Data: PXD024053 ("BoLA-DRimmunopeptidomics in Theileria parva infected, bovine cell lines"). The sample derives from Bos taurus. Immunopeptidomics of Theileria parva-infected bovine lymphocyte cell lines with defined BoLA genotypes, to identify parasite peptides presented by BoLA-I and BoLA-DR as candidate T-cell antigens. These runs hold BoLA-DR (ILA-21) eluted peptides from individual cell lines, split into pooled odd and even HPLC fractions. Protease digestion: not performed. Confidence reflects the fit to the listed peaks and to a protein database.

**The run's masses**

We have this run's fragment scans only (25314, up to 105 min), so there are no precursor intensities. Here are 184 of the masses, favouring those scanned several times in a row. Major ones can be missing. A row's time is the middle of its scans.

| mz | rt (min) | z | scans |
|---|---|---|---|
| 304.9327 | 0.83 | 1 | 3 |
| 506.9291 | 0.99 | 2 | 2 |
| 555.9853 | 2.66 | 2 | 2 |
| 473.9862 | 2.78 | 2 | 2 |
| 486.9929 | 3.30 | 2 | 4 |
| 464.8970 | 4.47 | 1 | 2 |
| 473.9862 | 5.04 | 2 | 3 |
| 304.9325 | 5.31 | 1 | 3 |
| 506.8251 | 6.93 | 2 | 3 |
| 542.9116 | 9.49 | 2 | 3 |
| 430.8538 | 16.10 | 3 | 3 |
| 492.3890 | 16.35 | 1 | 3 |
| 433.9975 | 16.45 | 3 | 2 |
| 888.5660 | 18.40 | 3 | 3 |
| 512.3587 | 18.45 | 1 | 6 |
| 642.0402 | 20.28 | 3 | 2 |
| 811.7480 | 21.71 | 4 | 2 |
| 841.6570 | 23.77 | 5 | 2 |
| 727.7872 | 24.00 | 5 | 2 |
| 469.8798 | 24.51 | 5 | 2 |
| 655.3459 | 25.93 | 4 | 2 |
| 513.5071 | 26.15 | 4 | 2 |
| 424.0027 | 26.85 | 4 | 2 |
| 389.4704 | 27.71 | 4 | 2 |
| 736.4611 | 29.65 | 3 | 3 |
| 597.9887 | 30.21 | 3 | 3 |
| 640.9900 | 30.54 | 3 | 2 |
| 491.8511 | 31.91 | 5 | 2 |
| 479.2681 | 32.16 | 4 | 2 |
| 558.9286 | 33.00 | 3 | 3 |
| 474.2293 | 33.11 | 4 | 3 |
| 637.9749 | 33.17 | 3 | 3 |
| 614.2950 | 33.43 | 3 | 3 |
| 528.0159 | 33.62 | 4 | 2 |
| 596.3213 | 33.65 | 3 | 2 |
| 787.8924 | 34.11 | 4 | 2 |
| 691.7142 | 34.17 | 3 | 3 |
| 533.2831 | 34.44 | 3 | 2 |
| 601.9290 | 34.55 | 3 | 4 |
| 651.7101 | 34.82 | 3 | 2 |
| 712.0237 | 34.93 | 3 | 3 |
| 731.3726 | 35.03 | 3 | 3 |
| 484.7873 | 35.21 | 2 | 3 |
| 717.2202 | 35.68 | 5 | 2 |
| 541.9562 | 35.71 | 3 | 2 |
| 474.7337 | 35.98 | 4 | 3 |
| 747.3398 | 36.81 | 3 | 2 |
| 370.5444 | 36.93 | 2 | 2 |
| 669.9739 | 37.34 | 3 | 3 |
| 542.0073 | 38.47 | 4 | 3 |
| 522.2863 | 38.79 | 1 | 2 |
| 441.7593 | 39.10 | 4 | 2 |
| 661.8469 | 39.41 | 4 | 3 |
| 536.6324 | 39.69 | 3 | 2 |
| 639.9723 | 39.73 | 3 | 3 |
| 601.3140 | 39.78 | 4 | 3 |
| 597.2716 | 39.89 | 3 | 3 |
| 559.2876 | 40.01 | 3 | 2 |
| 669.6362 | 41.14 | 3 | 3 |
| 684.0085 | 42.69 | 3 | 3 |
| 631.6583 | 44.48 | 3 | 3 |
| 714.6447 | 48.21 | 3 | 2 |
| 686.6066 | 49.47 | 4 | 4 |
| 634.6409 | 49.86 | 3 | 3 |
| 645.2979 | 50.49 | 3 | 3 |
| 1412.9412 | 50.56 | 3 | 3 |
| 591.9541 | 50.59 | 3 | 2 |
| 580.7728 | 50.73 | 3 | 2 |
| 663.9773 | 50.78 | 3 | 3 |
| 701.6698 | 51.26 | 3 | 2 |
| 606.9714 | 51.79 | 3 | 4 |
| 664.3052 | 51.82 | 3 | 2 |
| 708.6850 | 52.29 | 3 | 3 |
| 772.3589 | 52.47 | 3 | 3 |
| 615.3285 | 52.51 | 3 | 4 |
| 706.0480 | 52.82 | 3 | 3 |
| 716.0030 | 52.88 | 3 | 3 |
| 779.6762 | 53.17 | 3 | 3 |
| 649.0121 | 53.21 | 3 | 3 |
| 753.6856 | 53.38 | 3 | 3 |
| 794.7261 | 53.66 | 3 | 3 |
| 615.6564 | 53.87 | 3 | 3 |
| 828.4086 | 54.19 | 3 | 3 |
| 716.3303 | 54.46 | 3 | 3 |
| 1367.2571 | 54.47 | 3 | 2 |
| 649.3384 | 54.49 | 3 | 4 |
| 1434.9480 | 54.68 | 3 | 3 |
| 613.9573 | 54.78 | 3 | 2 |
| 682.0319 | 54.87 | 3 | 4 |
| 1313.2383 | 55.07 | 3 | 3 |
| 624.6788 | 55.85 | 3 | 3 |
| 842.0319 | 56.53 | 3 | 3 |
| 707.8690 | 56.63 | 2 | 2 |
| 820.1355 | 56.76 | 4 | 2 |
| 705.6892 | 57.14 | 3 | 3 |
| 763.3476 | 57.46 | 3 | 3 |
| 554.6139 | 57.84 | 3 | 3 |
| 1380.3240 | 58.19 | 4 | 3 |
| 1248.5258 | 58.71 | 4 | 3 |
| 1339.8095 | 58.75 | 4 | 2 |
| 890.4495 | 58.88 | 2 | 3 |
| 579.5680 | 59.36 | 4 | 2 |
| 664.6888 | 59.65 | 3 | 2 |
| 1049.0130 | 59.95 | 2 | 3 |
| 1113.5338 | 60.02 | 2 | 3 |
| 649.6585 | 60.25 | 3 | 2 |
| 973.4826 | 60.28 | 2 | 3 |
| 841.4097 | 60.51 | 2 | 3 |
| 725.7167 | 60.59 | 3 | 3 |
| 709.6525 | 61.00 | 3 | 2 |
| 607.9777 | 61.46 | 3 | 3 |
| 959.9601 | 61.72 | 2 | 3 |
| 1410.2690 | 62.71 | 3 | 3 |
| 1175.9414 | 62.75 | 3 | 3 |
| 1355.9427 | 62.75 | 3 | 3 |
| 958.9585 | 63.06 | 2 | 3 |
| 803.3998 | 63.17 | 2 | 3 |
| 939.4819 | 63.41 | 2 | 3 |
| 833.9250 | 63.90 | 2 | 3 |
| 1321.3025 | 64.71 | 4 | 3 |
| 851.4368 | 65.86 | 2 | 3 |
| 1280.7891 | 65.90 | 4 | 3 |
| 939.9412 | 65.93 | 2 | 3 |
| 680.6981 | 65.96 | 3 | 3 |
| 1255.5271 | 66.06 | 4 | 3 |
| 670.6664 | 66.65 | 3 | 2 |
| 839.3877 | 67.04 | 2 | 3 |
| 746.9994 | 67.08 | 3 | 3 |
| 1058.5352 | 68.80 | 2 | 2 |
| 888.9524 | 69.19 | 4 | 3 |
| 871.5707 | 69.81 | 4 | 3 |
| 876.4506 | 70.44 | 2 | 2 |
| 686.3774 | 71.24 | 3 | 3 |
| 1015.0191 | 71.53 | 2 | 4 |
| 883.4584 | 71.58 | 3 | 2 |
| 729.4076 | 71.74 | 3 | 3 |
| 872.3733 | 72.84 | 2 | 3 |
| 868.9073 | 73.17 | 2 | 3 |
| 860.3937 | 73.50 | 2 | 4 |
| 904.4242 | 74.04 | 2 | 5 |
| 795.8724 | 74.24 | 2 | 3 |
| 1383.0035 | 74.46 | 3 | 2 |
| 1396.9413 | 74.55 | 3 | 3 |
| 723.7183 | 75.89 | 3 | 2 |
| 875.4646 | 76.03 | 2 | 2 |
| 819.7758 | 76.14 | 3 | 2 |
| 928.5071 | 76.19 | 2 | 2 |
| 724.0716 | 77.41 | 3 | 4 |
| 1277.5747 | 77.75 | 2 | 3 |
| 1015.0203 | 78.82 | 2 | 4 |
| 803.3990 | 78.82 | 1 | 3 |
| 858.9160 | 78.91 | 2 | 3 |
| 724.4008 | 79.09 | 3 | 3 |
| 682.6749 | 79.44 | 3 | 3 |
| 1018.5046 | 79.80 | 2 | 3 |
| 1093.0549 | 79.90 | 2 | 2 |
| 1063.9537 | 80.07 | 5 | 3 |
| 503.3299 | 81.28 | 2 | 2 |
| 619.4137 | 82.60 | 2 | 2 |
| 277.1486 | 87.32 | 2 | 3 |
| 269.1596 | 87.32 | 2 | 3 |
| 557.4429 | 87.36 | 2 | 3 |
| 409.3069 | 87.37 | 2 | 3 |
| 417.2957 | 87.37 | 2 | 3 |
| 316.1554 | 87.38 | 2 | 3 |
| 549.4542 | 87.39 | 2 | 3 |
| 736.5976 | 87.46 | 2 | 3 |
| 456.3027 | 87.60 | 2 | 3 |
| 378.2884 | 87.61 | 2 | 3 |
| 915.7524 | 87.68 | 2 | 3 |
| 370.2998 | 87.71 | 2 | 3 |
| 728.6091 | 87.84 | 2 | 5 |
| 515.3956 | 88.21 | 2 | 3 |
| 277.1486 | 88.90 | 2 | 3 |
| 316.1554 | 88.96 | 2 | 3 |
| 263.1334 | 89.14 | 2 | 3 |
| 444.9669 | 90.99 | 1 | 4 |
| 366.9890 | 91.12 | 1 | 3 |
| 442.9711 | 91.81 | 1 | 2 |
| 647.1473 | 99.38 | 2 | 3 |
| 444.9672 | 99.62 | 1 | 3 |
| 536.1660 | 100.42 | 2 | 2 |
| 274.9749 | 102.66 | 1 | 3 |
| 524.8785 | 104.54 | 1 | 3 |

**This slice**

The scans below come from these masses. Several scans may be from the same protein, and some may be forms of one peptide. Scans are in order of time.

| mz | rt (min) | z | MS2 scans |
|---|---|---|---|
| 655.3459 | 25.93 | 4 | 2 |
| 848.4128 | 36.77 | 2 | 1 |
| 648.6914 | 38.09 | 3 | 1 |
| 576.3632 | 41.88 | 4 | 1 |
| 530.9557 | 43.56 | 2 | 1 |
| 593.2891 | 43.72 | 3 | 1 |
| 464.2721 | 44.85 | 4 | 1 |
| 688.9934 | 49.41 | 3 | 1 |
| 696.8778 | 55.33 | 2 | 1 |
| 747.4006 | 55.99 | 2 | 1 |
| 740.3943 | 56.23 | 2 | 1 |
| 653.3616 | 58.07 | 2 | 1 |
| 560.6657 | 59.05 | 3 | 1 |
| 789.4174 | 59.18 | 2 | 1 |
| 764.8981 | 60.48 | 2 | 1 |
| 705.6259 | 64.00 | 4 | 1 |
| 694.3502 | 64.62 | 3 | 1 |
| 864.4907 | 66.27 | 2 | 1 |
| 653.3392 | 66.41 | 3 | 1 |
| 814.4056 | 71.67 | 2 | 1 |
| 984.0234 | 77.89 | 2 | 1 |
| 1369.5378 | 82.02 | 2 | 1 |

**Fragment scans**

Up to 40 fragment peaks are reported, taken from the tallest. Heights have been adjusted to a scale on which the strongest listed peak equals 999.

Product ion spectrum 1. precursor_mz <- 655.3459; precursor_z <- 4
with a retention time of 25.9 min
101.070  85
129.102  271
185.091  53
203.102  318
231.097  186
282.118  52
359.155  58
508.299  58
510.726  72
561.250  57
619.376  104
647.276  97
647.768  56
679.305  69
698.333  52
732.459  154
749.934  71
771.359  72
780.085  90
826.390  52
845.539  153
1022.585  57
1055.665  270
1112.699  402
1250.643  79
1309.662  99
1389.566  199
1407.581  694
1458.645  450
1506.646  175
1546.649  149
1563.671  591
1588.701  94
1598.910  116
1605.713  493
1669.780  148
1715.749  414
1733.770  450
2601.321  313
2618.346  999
Leading candidate: GSHTKHNEETGDNVGPLIIKKKDT
Match confidence: fairly confident, 90%
Runners-up: none found
Source protein: CDGSH iron-sulfur domain-containing protein 1 (CISD1, Q3ZBU2)
Peak annotations:
619.376  y5
732.459  y6
845.539  y7
1112.699  y10
1598.910  y15
282.118  b3
510.726  b9++
561.250  b10++
647.276  b12++
1407.581  b13
1506.646  b14
1563.671  b15
1389.566  b13-H2O
1546.649  b15-NH3
2618.346  precursor

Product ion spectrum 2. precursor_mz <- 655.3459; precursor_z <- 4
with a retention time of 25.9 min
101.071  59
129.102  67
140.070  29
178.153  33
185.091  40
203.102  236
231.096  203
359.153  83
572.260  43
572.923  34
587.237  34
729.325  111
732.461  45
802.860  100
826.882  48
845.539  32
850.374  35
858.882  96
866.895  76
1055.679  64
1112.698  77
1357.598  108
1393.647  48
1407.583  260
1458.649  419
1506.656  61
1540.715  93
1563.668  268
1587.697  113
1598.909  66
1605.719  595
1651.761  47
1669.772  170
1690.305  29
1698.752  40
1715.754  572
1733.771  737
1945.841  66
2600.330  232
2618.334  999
The same precursor as scan 1 and at about the same time. The peaks in common include scan 1's b13, b14, b15, y6, y7, y10 and y15.
Leading candidate: GSHTKHNEETGDNVGPLIIKKKDT
Match confidence: fairly confident, 90%
Runners-up: none found
Source protein: CDGSH iron-sulfur domain-containing protein 1 (CISD1, Q3ZBU2)
Peak annotations:
732.461  y6
845.539  y7
1055.679  y9
1112.698  y10
1598.909  y15
1407.583  b13
1506.656  b14
1563.668  b15
2618.334  precursor

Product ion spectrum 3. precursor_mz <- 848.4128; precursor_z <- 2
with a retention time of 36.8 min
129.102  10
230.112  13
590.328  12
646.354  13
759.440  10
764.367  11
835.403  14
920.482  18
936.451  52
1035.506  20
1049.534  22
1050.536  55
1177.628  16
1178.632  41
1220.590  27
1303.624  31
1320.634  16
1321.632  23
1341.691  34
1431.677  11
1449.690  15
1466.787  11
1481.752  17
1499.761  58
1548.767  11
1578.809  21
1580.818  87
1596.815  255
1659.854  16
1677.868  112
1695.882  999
Leading candidate: KSQVFSTAADGQTQVE
Match confidence: fairly confident, 90%
Runners-up: none found
Source protein: Stress-70 protein, mitochondrial (HSPA9, Q3ZCH0)
Peak annotations:
590.328  b5
920.482  b9
1035.506  b10
1220.590  b12
1321.632  b13
1449.690  b14
1548.767  b15
1303.624  b13-H2O
1431.677  b14-H2O
Probably co-isolated: VPGTYKITASARGYNP (2+, m/z 847.95): y2 230.112, b6 646.354, b7 759.440, y7 764.367, y8 835.403, y9 936.451, y10 1049.534, y11 1177.628

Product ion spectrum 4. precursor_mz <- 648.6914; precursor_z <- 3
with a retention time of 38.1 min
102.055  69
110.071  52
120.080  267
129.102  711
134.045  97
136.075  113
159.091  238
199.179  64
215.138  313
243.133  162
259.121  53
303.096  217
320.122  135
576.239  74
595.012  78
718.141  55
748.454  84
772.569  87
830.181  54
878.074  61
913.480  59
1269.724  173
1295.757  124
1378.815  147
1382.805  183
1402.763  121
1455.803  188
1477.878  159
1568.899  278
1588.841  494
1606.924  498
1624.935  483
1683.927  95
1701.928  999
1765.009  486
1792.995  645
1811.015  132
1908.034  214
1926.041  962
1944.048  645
Leading candidate: EIIWKKEKNKVVEWD
Match confidence: fairly confident, 90%
Runners-up: none found
Source protein: CD58 molecule (CD58, A0AAA9S547)
Peak annotations:
134.045  y1
320.122  y2
1402.763  y11
1588.841  y12
1701.928  y13
243.133  b2
748.454  b12++
1624.935  b13
1811.015  b14
1683.927  y13-H2O
1378.815  b11-H2O
1477.878  b12-H2O
1606.924  b13-H2O
1792.995  b14-H2O
102.055  a1
215.138  a2
1944.048  precursor
159.091  imm. W

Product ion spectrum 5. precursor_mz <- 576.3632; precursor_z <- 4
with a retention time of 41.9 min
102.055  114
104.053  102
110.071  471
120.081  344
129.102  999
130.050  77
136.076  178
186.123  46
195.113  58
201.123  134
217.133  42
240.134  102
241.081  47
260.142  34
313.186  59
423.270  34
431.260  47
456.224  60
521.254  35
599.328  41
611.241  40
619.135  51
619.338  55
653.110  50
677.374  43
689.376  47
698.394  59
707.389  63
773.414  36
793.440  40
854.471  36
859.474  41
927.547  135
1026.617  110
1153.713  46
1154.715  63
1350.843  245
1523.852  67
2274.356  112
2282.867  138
Leading candidate: no reliable match

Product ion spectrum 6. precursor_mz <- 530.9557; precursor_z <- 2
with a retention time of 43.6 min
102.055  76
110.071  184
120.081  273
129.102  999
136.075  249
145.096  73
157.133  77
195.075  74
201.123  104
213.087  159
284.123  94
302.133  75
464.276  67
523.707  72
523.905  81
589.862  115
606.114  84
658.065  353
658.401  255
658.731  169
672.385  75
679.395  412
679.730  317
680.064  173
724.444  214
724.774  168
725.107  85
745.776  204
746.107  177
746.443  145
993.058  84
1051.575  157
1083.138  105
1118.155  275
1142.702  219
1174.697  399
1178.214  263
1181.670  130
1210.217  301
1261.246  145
Leading candidate: no peptide assigned

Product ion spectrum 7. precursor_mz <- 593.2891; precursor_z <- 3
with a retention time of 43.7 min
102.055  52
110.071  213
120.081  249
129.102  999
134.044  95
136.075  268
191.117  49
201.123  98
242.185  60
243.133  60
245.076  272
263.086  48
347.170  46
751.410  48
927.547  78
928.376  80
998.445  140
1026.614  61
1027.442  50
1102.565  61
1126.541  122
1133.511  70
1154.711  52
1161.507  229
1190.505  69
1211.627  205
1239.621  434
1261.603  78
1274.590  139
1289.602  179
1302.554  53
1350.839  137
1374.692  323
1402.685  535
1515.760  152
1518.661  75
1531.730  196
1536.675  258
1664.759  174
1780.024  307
Leading candidate: IKAFQYVHDHYLED
Match confidence: confident, 99%
Runners-up: none found
Source protein: Glycoprotein-N-acetylgalactosamine 3-beta-galactosyltransferase 1 (C1GALT1, Q0VC84)
Peak annotations:
134.044  y1
263.086  y2
928.376  y7
1027.442  y8
1190.505  y9
1536.675  y12
1664.759  y13
242.185  b2
751.410  b6
1102.565  b9
1239.621  b10
1402.685  b11
1515.760  b12
245.076  y2-H2O
1518.661  y12-H2O
1211.627  a10
1374.692  a11
243.133  internal LE
347.170  internal AFQ
102.055  imm. E
110.071  imm. H
120.081  imm. F
136.075  imm. Y

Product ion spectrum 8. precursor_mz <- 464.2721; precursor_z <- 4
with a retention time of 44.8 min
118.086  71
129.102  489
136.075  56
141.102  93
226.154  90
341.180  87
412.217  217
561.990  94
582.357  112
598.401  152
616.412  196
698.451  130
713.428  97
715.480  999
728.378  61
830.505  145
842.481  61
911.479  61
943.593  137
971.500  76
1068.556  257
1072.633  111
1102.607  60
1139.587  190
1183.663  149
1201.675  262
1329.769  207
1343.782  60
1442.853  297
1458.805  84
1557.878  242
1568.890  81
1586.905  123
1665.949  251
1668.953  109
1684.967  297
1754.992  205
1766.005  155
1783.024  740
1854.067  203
Leading candidate: APKDLKEEIDIRLSKV
Match confidence: confident, 99%
Runners-up: none found
Source protein: Protein C1orf43 homolog (Q5E943)
Peak annotations:
118.086  y1
715.480  y6
830.505  y7
943.593  y8
1072.633  y9
1201.675  y10
1329.769  y11
1442.853  y12
1557.878  y13
1783.024  y15
412.217  b4
911.479  b8
1139.587  b10
698.451  y6-NH3
1183.663  y10-H2O
1668.953  y14-NH3
1766.005  y15-NH3
141.102  a2
1854.067  precursor
226.154  internal PK
341.180  internal PKD
582.357  internal PKDLK

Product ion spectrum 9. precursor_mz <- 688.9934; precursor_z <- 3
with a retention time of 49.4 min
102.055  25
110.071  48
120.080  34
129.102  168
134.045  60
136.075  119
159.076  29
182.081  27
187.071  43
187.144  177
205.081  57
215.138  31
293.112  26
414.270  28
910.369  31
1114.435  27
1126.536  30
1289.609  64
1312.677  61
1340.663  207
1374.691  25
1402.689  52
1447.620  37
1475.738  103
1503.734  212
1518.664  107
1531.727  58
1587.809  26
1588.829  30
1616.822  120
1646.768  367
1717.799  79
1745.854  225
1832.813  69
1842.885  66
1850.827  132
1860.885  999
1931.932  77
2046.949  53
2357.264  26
Leading candidate: TIKAFQYVHDHYLEDAD
Match confidence: confident, 99%
Runners-up: none found
Source protein: Glycoprotein-N-acetylgalactosamine 3-beta-galactosyltransferase 1 (C1GALT1, Q0VC84)
Peak annotations:
134.045  y1
205.081  y2
1114.435  y9
1850.827  y15
215.138  b2
414.270  b4
1340.663  b11
1503.734  b12
1616.822  b13
1745.854  b14
1860.885  b15
1931.932  b16
187.071  y2-H2O
1832.813  y15-H2O
1842.885  b15-H2O
187.144  a2
1312.677  a11
1475.738  a12
1588.829  a13
102.055  imm. E
110.071  imm. H
120.080  imm. F
136.075  imm. Y

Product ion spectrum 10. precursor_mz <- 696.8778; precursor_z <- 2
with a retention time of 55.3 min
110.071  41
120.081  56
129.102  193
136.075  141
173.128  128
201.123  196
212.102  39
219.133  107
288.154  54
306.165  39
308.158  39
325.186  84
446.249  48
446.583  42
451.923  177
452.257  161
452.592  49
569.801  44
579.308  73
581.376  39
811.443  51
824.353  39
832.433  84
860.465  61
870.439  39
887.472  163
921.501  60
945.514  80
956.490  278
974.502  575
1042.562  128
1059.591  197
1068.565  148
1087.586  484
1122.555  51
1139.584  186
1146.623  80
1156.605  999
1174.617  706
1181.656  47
Leading candidate: NPLFRTSASISLS
Match confidence: confident, 99%
Runners-up: none found
Source protein: CD58 molecule (CD58, A0AAA9S547)
Peak annotations:
219.133  y2
306.165  y3
921.501  y9
1068.565  y10
1181.656  y11
212.102  b2
325.186  b3
887.472  b8
974.502  b9
1087.586  b10
1174.617  b11
201.123  y2-H2O
288.154  y3-H2O
308.158  b3-NH3
870.439  b8-NH3
956.490  b9-H2O
1156.605  b11-H2O
1059.591  a10
1146.623  a11
120.081  imm. F

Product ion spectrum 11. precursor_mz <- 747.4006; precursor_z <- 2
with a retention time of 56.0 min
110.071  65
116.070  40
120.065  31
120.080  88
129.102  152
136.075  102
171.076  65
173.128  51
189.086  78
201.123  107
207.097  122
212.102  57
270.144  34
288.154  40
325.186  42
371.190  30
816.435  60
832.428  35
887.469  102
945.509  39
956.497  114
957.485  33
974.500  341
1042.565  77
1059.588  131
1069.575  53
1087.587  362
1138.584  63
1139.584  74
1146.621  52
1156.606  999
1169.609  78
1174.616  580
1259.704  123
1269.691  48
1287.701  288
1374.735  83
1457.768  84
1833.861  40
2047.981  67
Compared with scan 10, this peptide measures about 101.05 Da heavier. Shared peaks include scan 10's b2, b3, b8, b9, b10 and b11. Shifted by that mass: that scan's y10 to 1169.609 (y11 here).
Leading candidate: NPLFRTSASISLST
Match confidence: confident, 99%
Runners-up: none found
Source protein: CD58 molecule (CD58, A0AAA9S547)
Peak annotations:
120.065  y1
207.097  y2
1169.609  y11
212.102  b2
325.186  b3
816.435  b7
887.469  b8
974.500  b9
1087.587  b10
1174.616  b11
1287.701  b12
1374.735  b13
189.086  y2-H2O
956.497  b9-H2O
1069.575  b10-H2O
1156.606  b11-H2O
1269.691  b12-H2O
1059.588  a10
1146.621  a11
1259.704  a12
173.128  internal SI-CO
201.123  internal SI
270.144  internal SIS-H2O
288.154  internal SIS
120.080  imm. F

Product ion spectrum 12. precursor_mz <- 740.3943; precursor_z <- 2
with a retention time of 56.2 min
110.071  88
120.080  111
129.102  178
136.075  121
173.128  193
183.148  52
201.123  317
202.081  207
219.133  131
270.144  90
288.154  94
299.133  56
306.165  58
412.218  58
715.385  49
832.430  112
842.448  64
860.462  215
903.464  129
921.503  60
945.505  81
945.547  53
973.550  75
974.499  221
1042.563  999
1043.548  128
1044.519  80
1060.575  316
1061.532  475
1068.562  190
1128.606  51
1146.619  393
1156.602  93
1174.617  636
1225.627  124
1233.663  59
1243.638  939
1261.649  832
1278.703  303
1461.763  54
Relative to scan 10, the neutral mass is about 87.03 Da heavier. Shared peaks include that scan's y2, y3, y9 and y10. Moved by the same mass: scan 10's b2 to 299.133 (b3 here), b3 to 412.218 (b4 here), b8 to 974.499 (b9 here), b9 to 1061.532 (b10 here), b10 to 1174.617 (b11 here).
Leading candidate: SNPLFRTSASISLS
Match confidence: confident, 99%
Runners-up: none found
Source protein: CD58 molecule (CD58, A0AAA9S547)
Peak annotations:
219.133  y2
306.165  y3
921.503  y9
1068.562  y10
1278.703  y12
202.081  b2
299.133  b3
412.218  b4
715.385  b6
903.464  b8
974.499  b9
1061.532  b10
1174.617  b11
1261.649  b12
201.123  y2-H2O
288.154  y3-H2O
1156.602  b11-H2O
1243.638  b12-H2O
1146.619  a11
120.080  imm. F

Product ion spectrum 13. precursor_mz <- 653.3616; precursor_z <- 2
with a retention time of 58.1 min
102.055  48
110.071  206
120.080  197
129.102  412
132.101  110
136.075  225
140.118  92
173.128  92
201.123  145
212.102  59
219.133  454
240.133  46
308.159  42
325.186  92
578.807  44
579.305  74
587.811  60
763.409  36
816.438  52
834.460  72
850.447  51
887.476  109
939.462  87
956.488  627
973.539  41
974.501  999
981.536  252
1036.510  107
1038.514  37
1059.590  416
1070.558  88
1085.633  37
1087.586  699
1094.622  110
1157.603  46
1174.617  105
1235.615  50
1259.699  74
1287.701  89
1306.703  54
Relative to scan 10, this peptide measures about 87.03 Da lighter. Recurring here: scan 10's b2, b3, b8, b9, b10 and b11. Shifted by that mass: that scan's y2 to 132.101 (y1 here), y3 to 219.133 (y2 here), y9 to 834.460 (y8 here), y10 to 981.536 (y9 here), y11 to 1094.622 (y10 here).
Leading candidate: NPLFRTSASISL
Match confidence: confident, 99%
Runners-up: none found
Source protein: CD58 molecule (CD58, A0AAA9S547)
Peak annotations:
132.101  y1
219.133  y2
834.460  y8
981.536  y9
1094.622  y10
212.102  b2
325.186  b3
816.438  b7
887.476  b8
974.501  b9
1087.586  b10
1174.617  b11
587.811  b11++
201.123  y2-H2O
308.159  b3-NH3
956.488  b9-H2O
1070.558  b10-NH3
578.807  b11-H2O++
579.305  b11-NH3++
1059.590  a10
120.080  imm. F

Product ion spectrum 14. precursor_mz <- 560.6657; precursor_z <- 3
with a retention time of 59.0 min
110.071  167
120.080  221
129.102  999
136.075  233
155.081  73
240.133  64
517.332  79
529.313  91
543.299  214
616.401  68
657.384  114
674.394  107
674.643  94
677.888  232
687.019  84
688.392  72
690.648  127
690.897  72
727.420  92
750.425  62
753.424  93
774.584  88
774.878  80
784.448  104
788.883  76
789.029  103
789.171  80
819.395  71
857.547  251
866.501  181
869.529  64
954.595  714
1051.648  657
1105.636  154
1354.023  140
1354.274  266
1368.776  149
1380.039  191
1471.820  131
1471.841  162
Leading candidate: KLENFPIHAITGVLK
Match confidence: tentative, 45%
Runners-up: none found
Source protein: Myosin IXB (MYO9B, E1BNV7), if the peptide is right
Peak annotations:
517.332  y5
129.102  y1-H2O
110.071  imm. H
120.080  imm. F

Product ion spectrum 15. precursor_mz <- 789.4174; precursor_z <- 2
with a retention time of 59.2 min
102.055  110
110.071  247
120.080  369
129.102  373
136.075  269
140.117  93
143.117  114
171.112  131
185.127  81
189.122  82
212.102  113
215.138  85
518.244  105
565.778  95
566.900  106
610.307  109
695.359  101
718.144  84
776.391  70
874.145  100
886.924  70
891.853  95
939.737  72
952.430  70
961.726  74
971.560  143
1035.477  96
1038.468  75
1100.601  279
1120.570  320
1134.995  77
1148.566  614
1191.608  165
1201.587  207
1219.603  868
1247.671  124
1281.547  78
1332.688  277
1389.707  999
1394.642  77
Leading candidate: ASATFESARNLALGIG
Match confidence: confident, 99%
Runners-up: none found
Source protein: Zinc transporter ZIP11 (SLC39A11, Q2YDD4)
Peak annotations:
189.122  y2
971.560  y10
1100.601  y11
1247.671  y12
1035.477  b10
518.244  b10++
1148.566  b11
1219.603  b12
610.307  b12++
1332.688  b13
1389.707  b14
695.359  b14++
171.112  y2-H2O
212.102  b3-H2O
565.778  b11-H2O++
1201.587  b12-H2O
1120.570  a11
1191.608  a12
185.127  internal LA
102.055  imm. E
120.080  imm. F

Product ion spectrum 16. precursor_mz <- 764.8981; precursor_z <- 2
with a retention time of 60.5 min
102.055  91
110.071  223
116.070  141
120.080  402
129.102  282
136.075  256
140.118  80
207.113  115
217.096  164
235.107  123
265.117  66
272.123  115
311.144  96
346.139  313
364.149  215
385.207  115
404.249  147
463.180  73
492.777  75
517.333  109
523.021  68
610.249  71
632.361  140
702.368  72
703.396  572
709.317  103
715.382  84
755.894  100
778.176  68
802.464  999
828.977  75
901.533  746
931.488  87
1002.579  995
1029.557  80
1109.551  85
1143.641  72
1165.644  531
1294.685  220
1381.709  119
Leading candidate: FSEYTVVADISVAK
Match confidence: confident, 99%
Runners-up: none found
Source protein: Alcohol dehydrogenase class-3 (ADH5, Q3ZC42)
Peak annotations:
404.249  y4
517.333  y5
632.361  y6
703.396  y7
802.464  y8
901.533  y9
1002.579  y10
1165.644  y11
1294.685  y12
1381.709  y13
235.107  b2
364.149  b3
129.102  y1-H2O
217.096  b2-H2O
346.139  b3-H2O
610.249  b5-H2O
709.317  b6-H2O
207.113  a2
755.894  precursor-H2O++
265.117  internal YT
385.207  internal VVAD
102.055  imm. E
120.080  imm. F
136.075  imm. Y

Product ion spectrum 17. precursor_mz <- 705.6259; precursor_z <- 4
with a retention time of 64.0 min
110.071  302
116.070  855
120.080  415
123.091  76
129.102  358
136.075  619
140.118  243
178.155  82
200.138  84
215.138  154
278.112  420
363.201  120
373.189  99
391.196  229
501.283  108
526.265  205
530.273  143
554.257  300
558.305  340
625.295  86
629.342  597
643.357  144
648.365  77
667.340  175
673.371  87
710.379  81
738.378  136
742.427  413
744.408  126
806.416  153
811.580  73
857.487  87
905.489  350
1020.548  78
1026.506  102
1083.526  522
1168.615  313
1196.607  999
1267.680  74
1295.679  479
Leading candidate: not identified

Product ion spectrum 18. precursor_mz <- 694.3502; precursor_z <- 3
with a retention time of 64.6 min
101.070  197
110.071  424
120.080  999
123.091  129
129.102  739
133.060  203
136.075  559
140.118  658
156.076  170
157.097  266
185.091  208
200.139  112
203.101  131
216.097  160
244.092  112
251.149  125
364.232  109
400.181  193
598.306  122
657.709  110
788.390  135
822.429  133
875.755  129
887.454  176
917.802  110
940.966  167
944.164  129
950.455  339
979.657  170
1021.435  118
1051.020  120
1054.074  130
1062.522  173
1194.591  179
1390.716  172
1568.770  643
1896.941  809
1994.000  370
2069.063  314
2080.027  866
Leading candidate: SPSQIGAFVLMKMKETAEN
Match confidence: confident, 99%
Runners-up: none found
Source protein: Stress-70 protein, mitochondrial (HSPA9, Q3ZCH0)
Peak annotations:
133.060  y1
950.455  y8
1194.591  y10
1568.770  y14
1896.941  y17
1994.000  y18
185.091  b2
400.181  b4
788.390  b8
887.454  b9
1390.716  b13
244.092  y2-H2O
157.097  a2
216.097  internal SQ
101.070  imm. Q
120.080  imm. F

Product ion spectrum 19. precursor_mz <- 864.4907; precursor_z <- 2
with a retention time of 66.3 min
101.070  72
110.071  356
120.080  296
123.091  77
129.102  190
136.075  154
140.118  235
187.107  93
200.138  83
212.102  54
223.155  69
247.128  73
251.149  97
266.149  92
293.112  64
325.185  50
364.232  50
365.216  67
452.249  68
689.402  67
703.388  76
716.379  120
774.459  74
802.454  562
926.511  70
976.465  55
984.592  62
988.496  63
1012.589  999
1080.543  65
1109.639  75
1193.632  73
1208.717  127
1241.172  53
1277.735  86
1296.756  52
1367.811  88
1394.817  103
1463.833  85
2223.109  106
Leading candidate: ISRAQFVPLPVSVSVE
Match confidence: fairly confident, 90%
Runners-up: none found
Source protein: Alpha-2-HS-glycoprotein (AHSG, P12763)
Peak annotations:
247.128  y2
716.379  y7
926.511  y9
703.388  b6
802.454  b7
1012.589  b9
1109.639  b10
1208.717  b11
1394.817  b13
1277.735  b12-H2O
689.402  b13-NH3++
1463.833  b14-H2O
774.459  a7
984.592  a9
187.107  internal VS
101.070  imm. Q
120.080  imm. F

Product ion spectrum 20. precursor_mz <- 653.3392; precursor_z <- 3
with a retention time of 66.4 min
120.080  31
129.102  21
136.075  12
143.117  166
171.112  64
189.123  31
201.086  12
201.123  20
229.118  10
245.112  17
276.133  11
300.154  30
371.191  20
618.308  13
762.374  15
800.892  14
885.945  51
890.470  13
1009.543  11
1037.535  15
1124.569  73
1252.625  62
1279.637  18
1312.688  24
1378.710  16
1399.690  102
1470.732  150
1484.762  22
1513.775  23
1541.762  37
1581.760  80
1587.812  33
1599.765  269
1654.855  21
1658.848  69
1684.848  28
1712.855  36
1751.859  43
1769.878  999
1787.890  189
Leading candidate: GLEAFQSFKDRVYLDIG
Match confidence: confident, 99%
Runners-up: none found
Source protein: CD58 molecule (CD58, A0AAA9S547)
Peak annotations:
189.123  y2
1312.688  y11
1587.812  y13
1658.848  y14
1787.890  y15
171.112  b2
300.154  b3
371.191  b4
1279.637  b11
1378.710  b12
1541.762  b13
1654.855  b14
1769.878  b15
1751.859  b15-H2O
143.117  a2
1513.775  a13
201.086  internal EA
201.123  internal LD-CO
229.118  internal LD
276.133  internal FQ
120.080  imm. F
136.075  imm. Y

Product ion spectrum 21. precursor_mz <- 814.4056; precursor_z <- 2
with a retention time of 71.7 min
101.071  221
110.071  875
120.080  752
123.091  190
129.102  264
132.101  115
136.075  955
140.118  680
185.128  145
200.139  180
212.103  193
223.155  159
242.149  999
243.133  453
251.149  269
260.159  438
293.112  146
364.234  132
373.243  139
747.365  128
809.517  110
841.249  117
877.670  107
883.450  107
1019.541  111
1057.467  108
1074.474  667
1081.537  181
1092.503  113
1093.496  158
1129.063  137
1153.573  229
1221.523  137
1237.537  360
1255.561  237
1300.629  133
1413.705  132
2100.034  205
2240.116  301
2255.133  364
Leading candidate: LATFNAESNGSYLQL
Match confidence: confident, 99%
Runners-up: none found
Source protein: Alpha-2-HS-glycoprotein (AHSG, P12763)
Peak annotations:
132.101  y1
260.159  y2
373.243  y3
185.128  b2
747.365  b7
1092.503  b11
1255.561  b12
242.149  y2-H2O
243.133  y2-NH3
1074.474  b11-H2O
1237.537  b12-H2O
101.071  imm. Q
120.080  imm. F
136.075  imm. Y

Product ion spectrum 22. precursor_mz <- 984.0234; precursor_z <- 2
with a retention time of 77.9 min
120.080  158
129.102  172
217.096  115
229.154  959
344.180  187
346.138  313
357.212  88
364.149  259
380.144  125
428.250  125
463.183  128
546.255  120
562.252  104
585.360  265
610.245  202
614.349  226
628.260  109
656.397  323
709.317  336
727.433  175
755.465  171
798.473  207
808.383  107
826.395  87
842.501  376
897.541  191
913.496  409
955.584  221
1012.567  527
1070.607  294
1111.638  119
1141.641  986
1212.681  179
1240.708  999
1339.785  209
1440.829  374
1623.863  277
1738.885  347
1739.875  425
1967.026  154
Relative to scan 16, this peptide measures about 438.25 Da heavier. The peaks in common include scan 16's b3. Moved by the same mass: scan 16's y4 to 842.501 (y8 here), y5 to 955.584 (y9 here), y6 to 1070.607 (y10 here), y7 to 1141.641 (y11 here), y8 to 1240.708 (y12 here).
Leading candidate: FSEYTVVADISVAKIDPL
Match confidence: confident, 99%
Runners-up: none found
Source protein: Alcohol dehydrogenase class-3 (ADH5, Q3ZC42)
Peak annotations:
229.154  y2
344.180  y3
585.360  y5
656.397  y6
755.465  y7
842.501  y8
955.584  y9
1070.607  y10
1141.641  y11
1240.708  y12
1339.785  y13
1440.829  y14
364.149  b3
628.260  b5
826.395  b7
1623.863  b15
1738.885  b16
217.096  b2-H2O
346.138  b3-H2O
610.245  b5-H2O
709.317  b6-H2O
808.383  b7-H2O
1967.026  precursor
357.212  internal KID
380.144  internal SEY
428.250  internal AKID
120.080  imm. F
1739.875  b16 13C

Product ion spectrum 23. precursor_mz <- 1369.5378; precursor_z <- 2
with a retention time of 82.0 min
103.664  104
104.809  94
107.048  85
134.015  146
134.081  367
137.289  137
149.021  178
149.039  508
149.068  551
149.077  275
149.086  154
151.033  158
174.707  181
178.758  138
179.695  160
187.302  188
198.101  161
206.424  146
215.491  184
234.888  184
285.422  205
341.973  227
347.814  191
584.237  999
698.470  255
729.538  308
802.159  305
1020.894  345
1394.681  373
Leading candidate: none found

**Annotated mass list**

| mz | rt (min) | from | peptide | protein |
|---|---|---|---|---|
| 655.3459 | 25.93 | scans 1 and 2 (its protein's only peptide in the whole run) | GSHTKHNEETGDNVGPLIIKKKDT | CISD1 (rests on one peptide) |
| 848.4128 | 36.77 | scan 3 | KSQVFSTAADGQTQVE | HSPA9 |
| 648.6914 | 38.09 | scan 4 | EIIWKKEKNKVVEWD | CD58 |
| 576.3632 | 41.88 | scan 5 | unknown | - |
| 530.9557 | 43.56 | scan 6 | unknown | - |
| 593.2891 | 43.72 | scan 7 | IKAFQYVHDHYLED | C1GALT1 |
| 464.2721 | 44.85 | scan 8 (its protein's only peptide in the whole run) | APKDLKEEIDIRLSKV | Protein C1orf43 homolog (Q5E943) (rests on one peptide) |
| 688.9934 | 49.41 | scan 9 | TIKAFQYVHDHYLEDAD | C1GALT1 |
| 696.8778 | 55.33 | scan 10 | NPLFRTSASISLS | CD58 |
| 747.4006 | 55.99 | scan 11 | NPLFRTSASISLST | CD58 |
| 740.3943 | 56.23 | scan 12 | SNPLFRTSASISLS | CD58 |
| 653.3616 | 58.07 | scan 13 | NPLFRTSASISL | CD58 |
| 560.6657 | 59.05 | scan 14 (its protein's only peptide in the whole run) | KLENFPIHAITGVLK (only a guess) | MYO9B, if the peptide is right (rests on one peptide) |
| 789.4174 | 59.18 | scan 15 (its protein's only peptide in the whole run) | ASATFESARNLALGIG | SLC39A11 (rests on one peptide) |
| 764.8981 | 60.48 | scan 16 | FSEYTVVADISVAK | ADH5 |
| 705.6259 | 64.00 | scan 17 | unknown | - |
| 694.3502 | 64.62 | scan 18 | SPSQIGAFVLMKMKETAEN | HSPA9 |
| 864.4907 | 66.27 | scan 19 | ISRAQFVPLPVSVSVE | AHSG |
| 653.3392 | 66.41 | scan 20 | GLEAFQSFKDRVYLDIG | CD58 |
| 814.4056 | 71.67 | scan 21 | LATFNAESNGSYLQL | AHSG |
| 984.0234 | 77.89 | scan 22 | FSEYTVVADISVAKIDPL | ADH5 |
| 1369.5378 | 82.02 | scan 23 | unknown | - |

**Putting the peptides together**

- Scans 3 and 18: 2 peptides of Stress-70 protein, mitochondrial (HSPA9, Q3ZCH0). These scans cover residues 162-180 and 468-483 of its 679 residues.
- Scans 4, 10, 11, 12, 13 and 20: 6 peptides of CD58 molecule (CD58, A0AAA9S547). These scans cover residues 130-144, 148-164 and 273-287 of its 323 residues.
- Scans 7 and 9: 2 peptides of Glycoprotein-N-acetylgalactosamine 3-beta-galactosyltransferase 1 (C1GALT1, Q0VC84). These scans cover residues 147-163 of its 368 residues.
- Scans 16 and 22: 2 peptides of Alcohol dehydrogenase class-3 (ADH5, Q3ZC42). These scans cover residues 146-163 of its 374 residues.
- Scans 19 and 21: 2 peptides of Alpha-2-HS-glycoprotein (AHSG, P12763). These scans cover residues 168-182 and 185-200 of its 359 residues.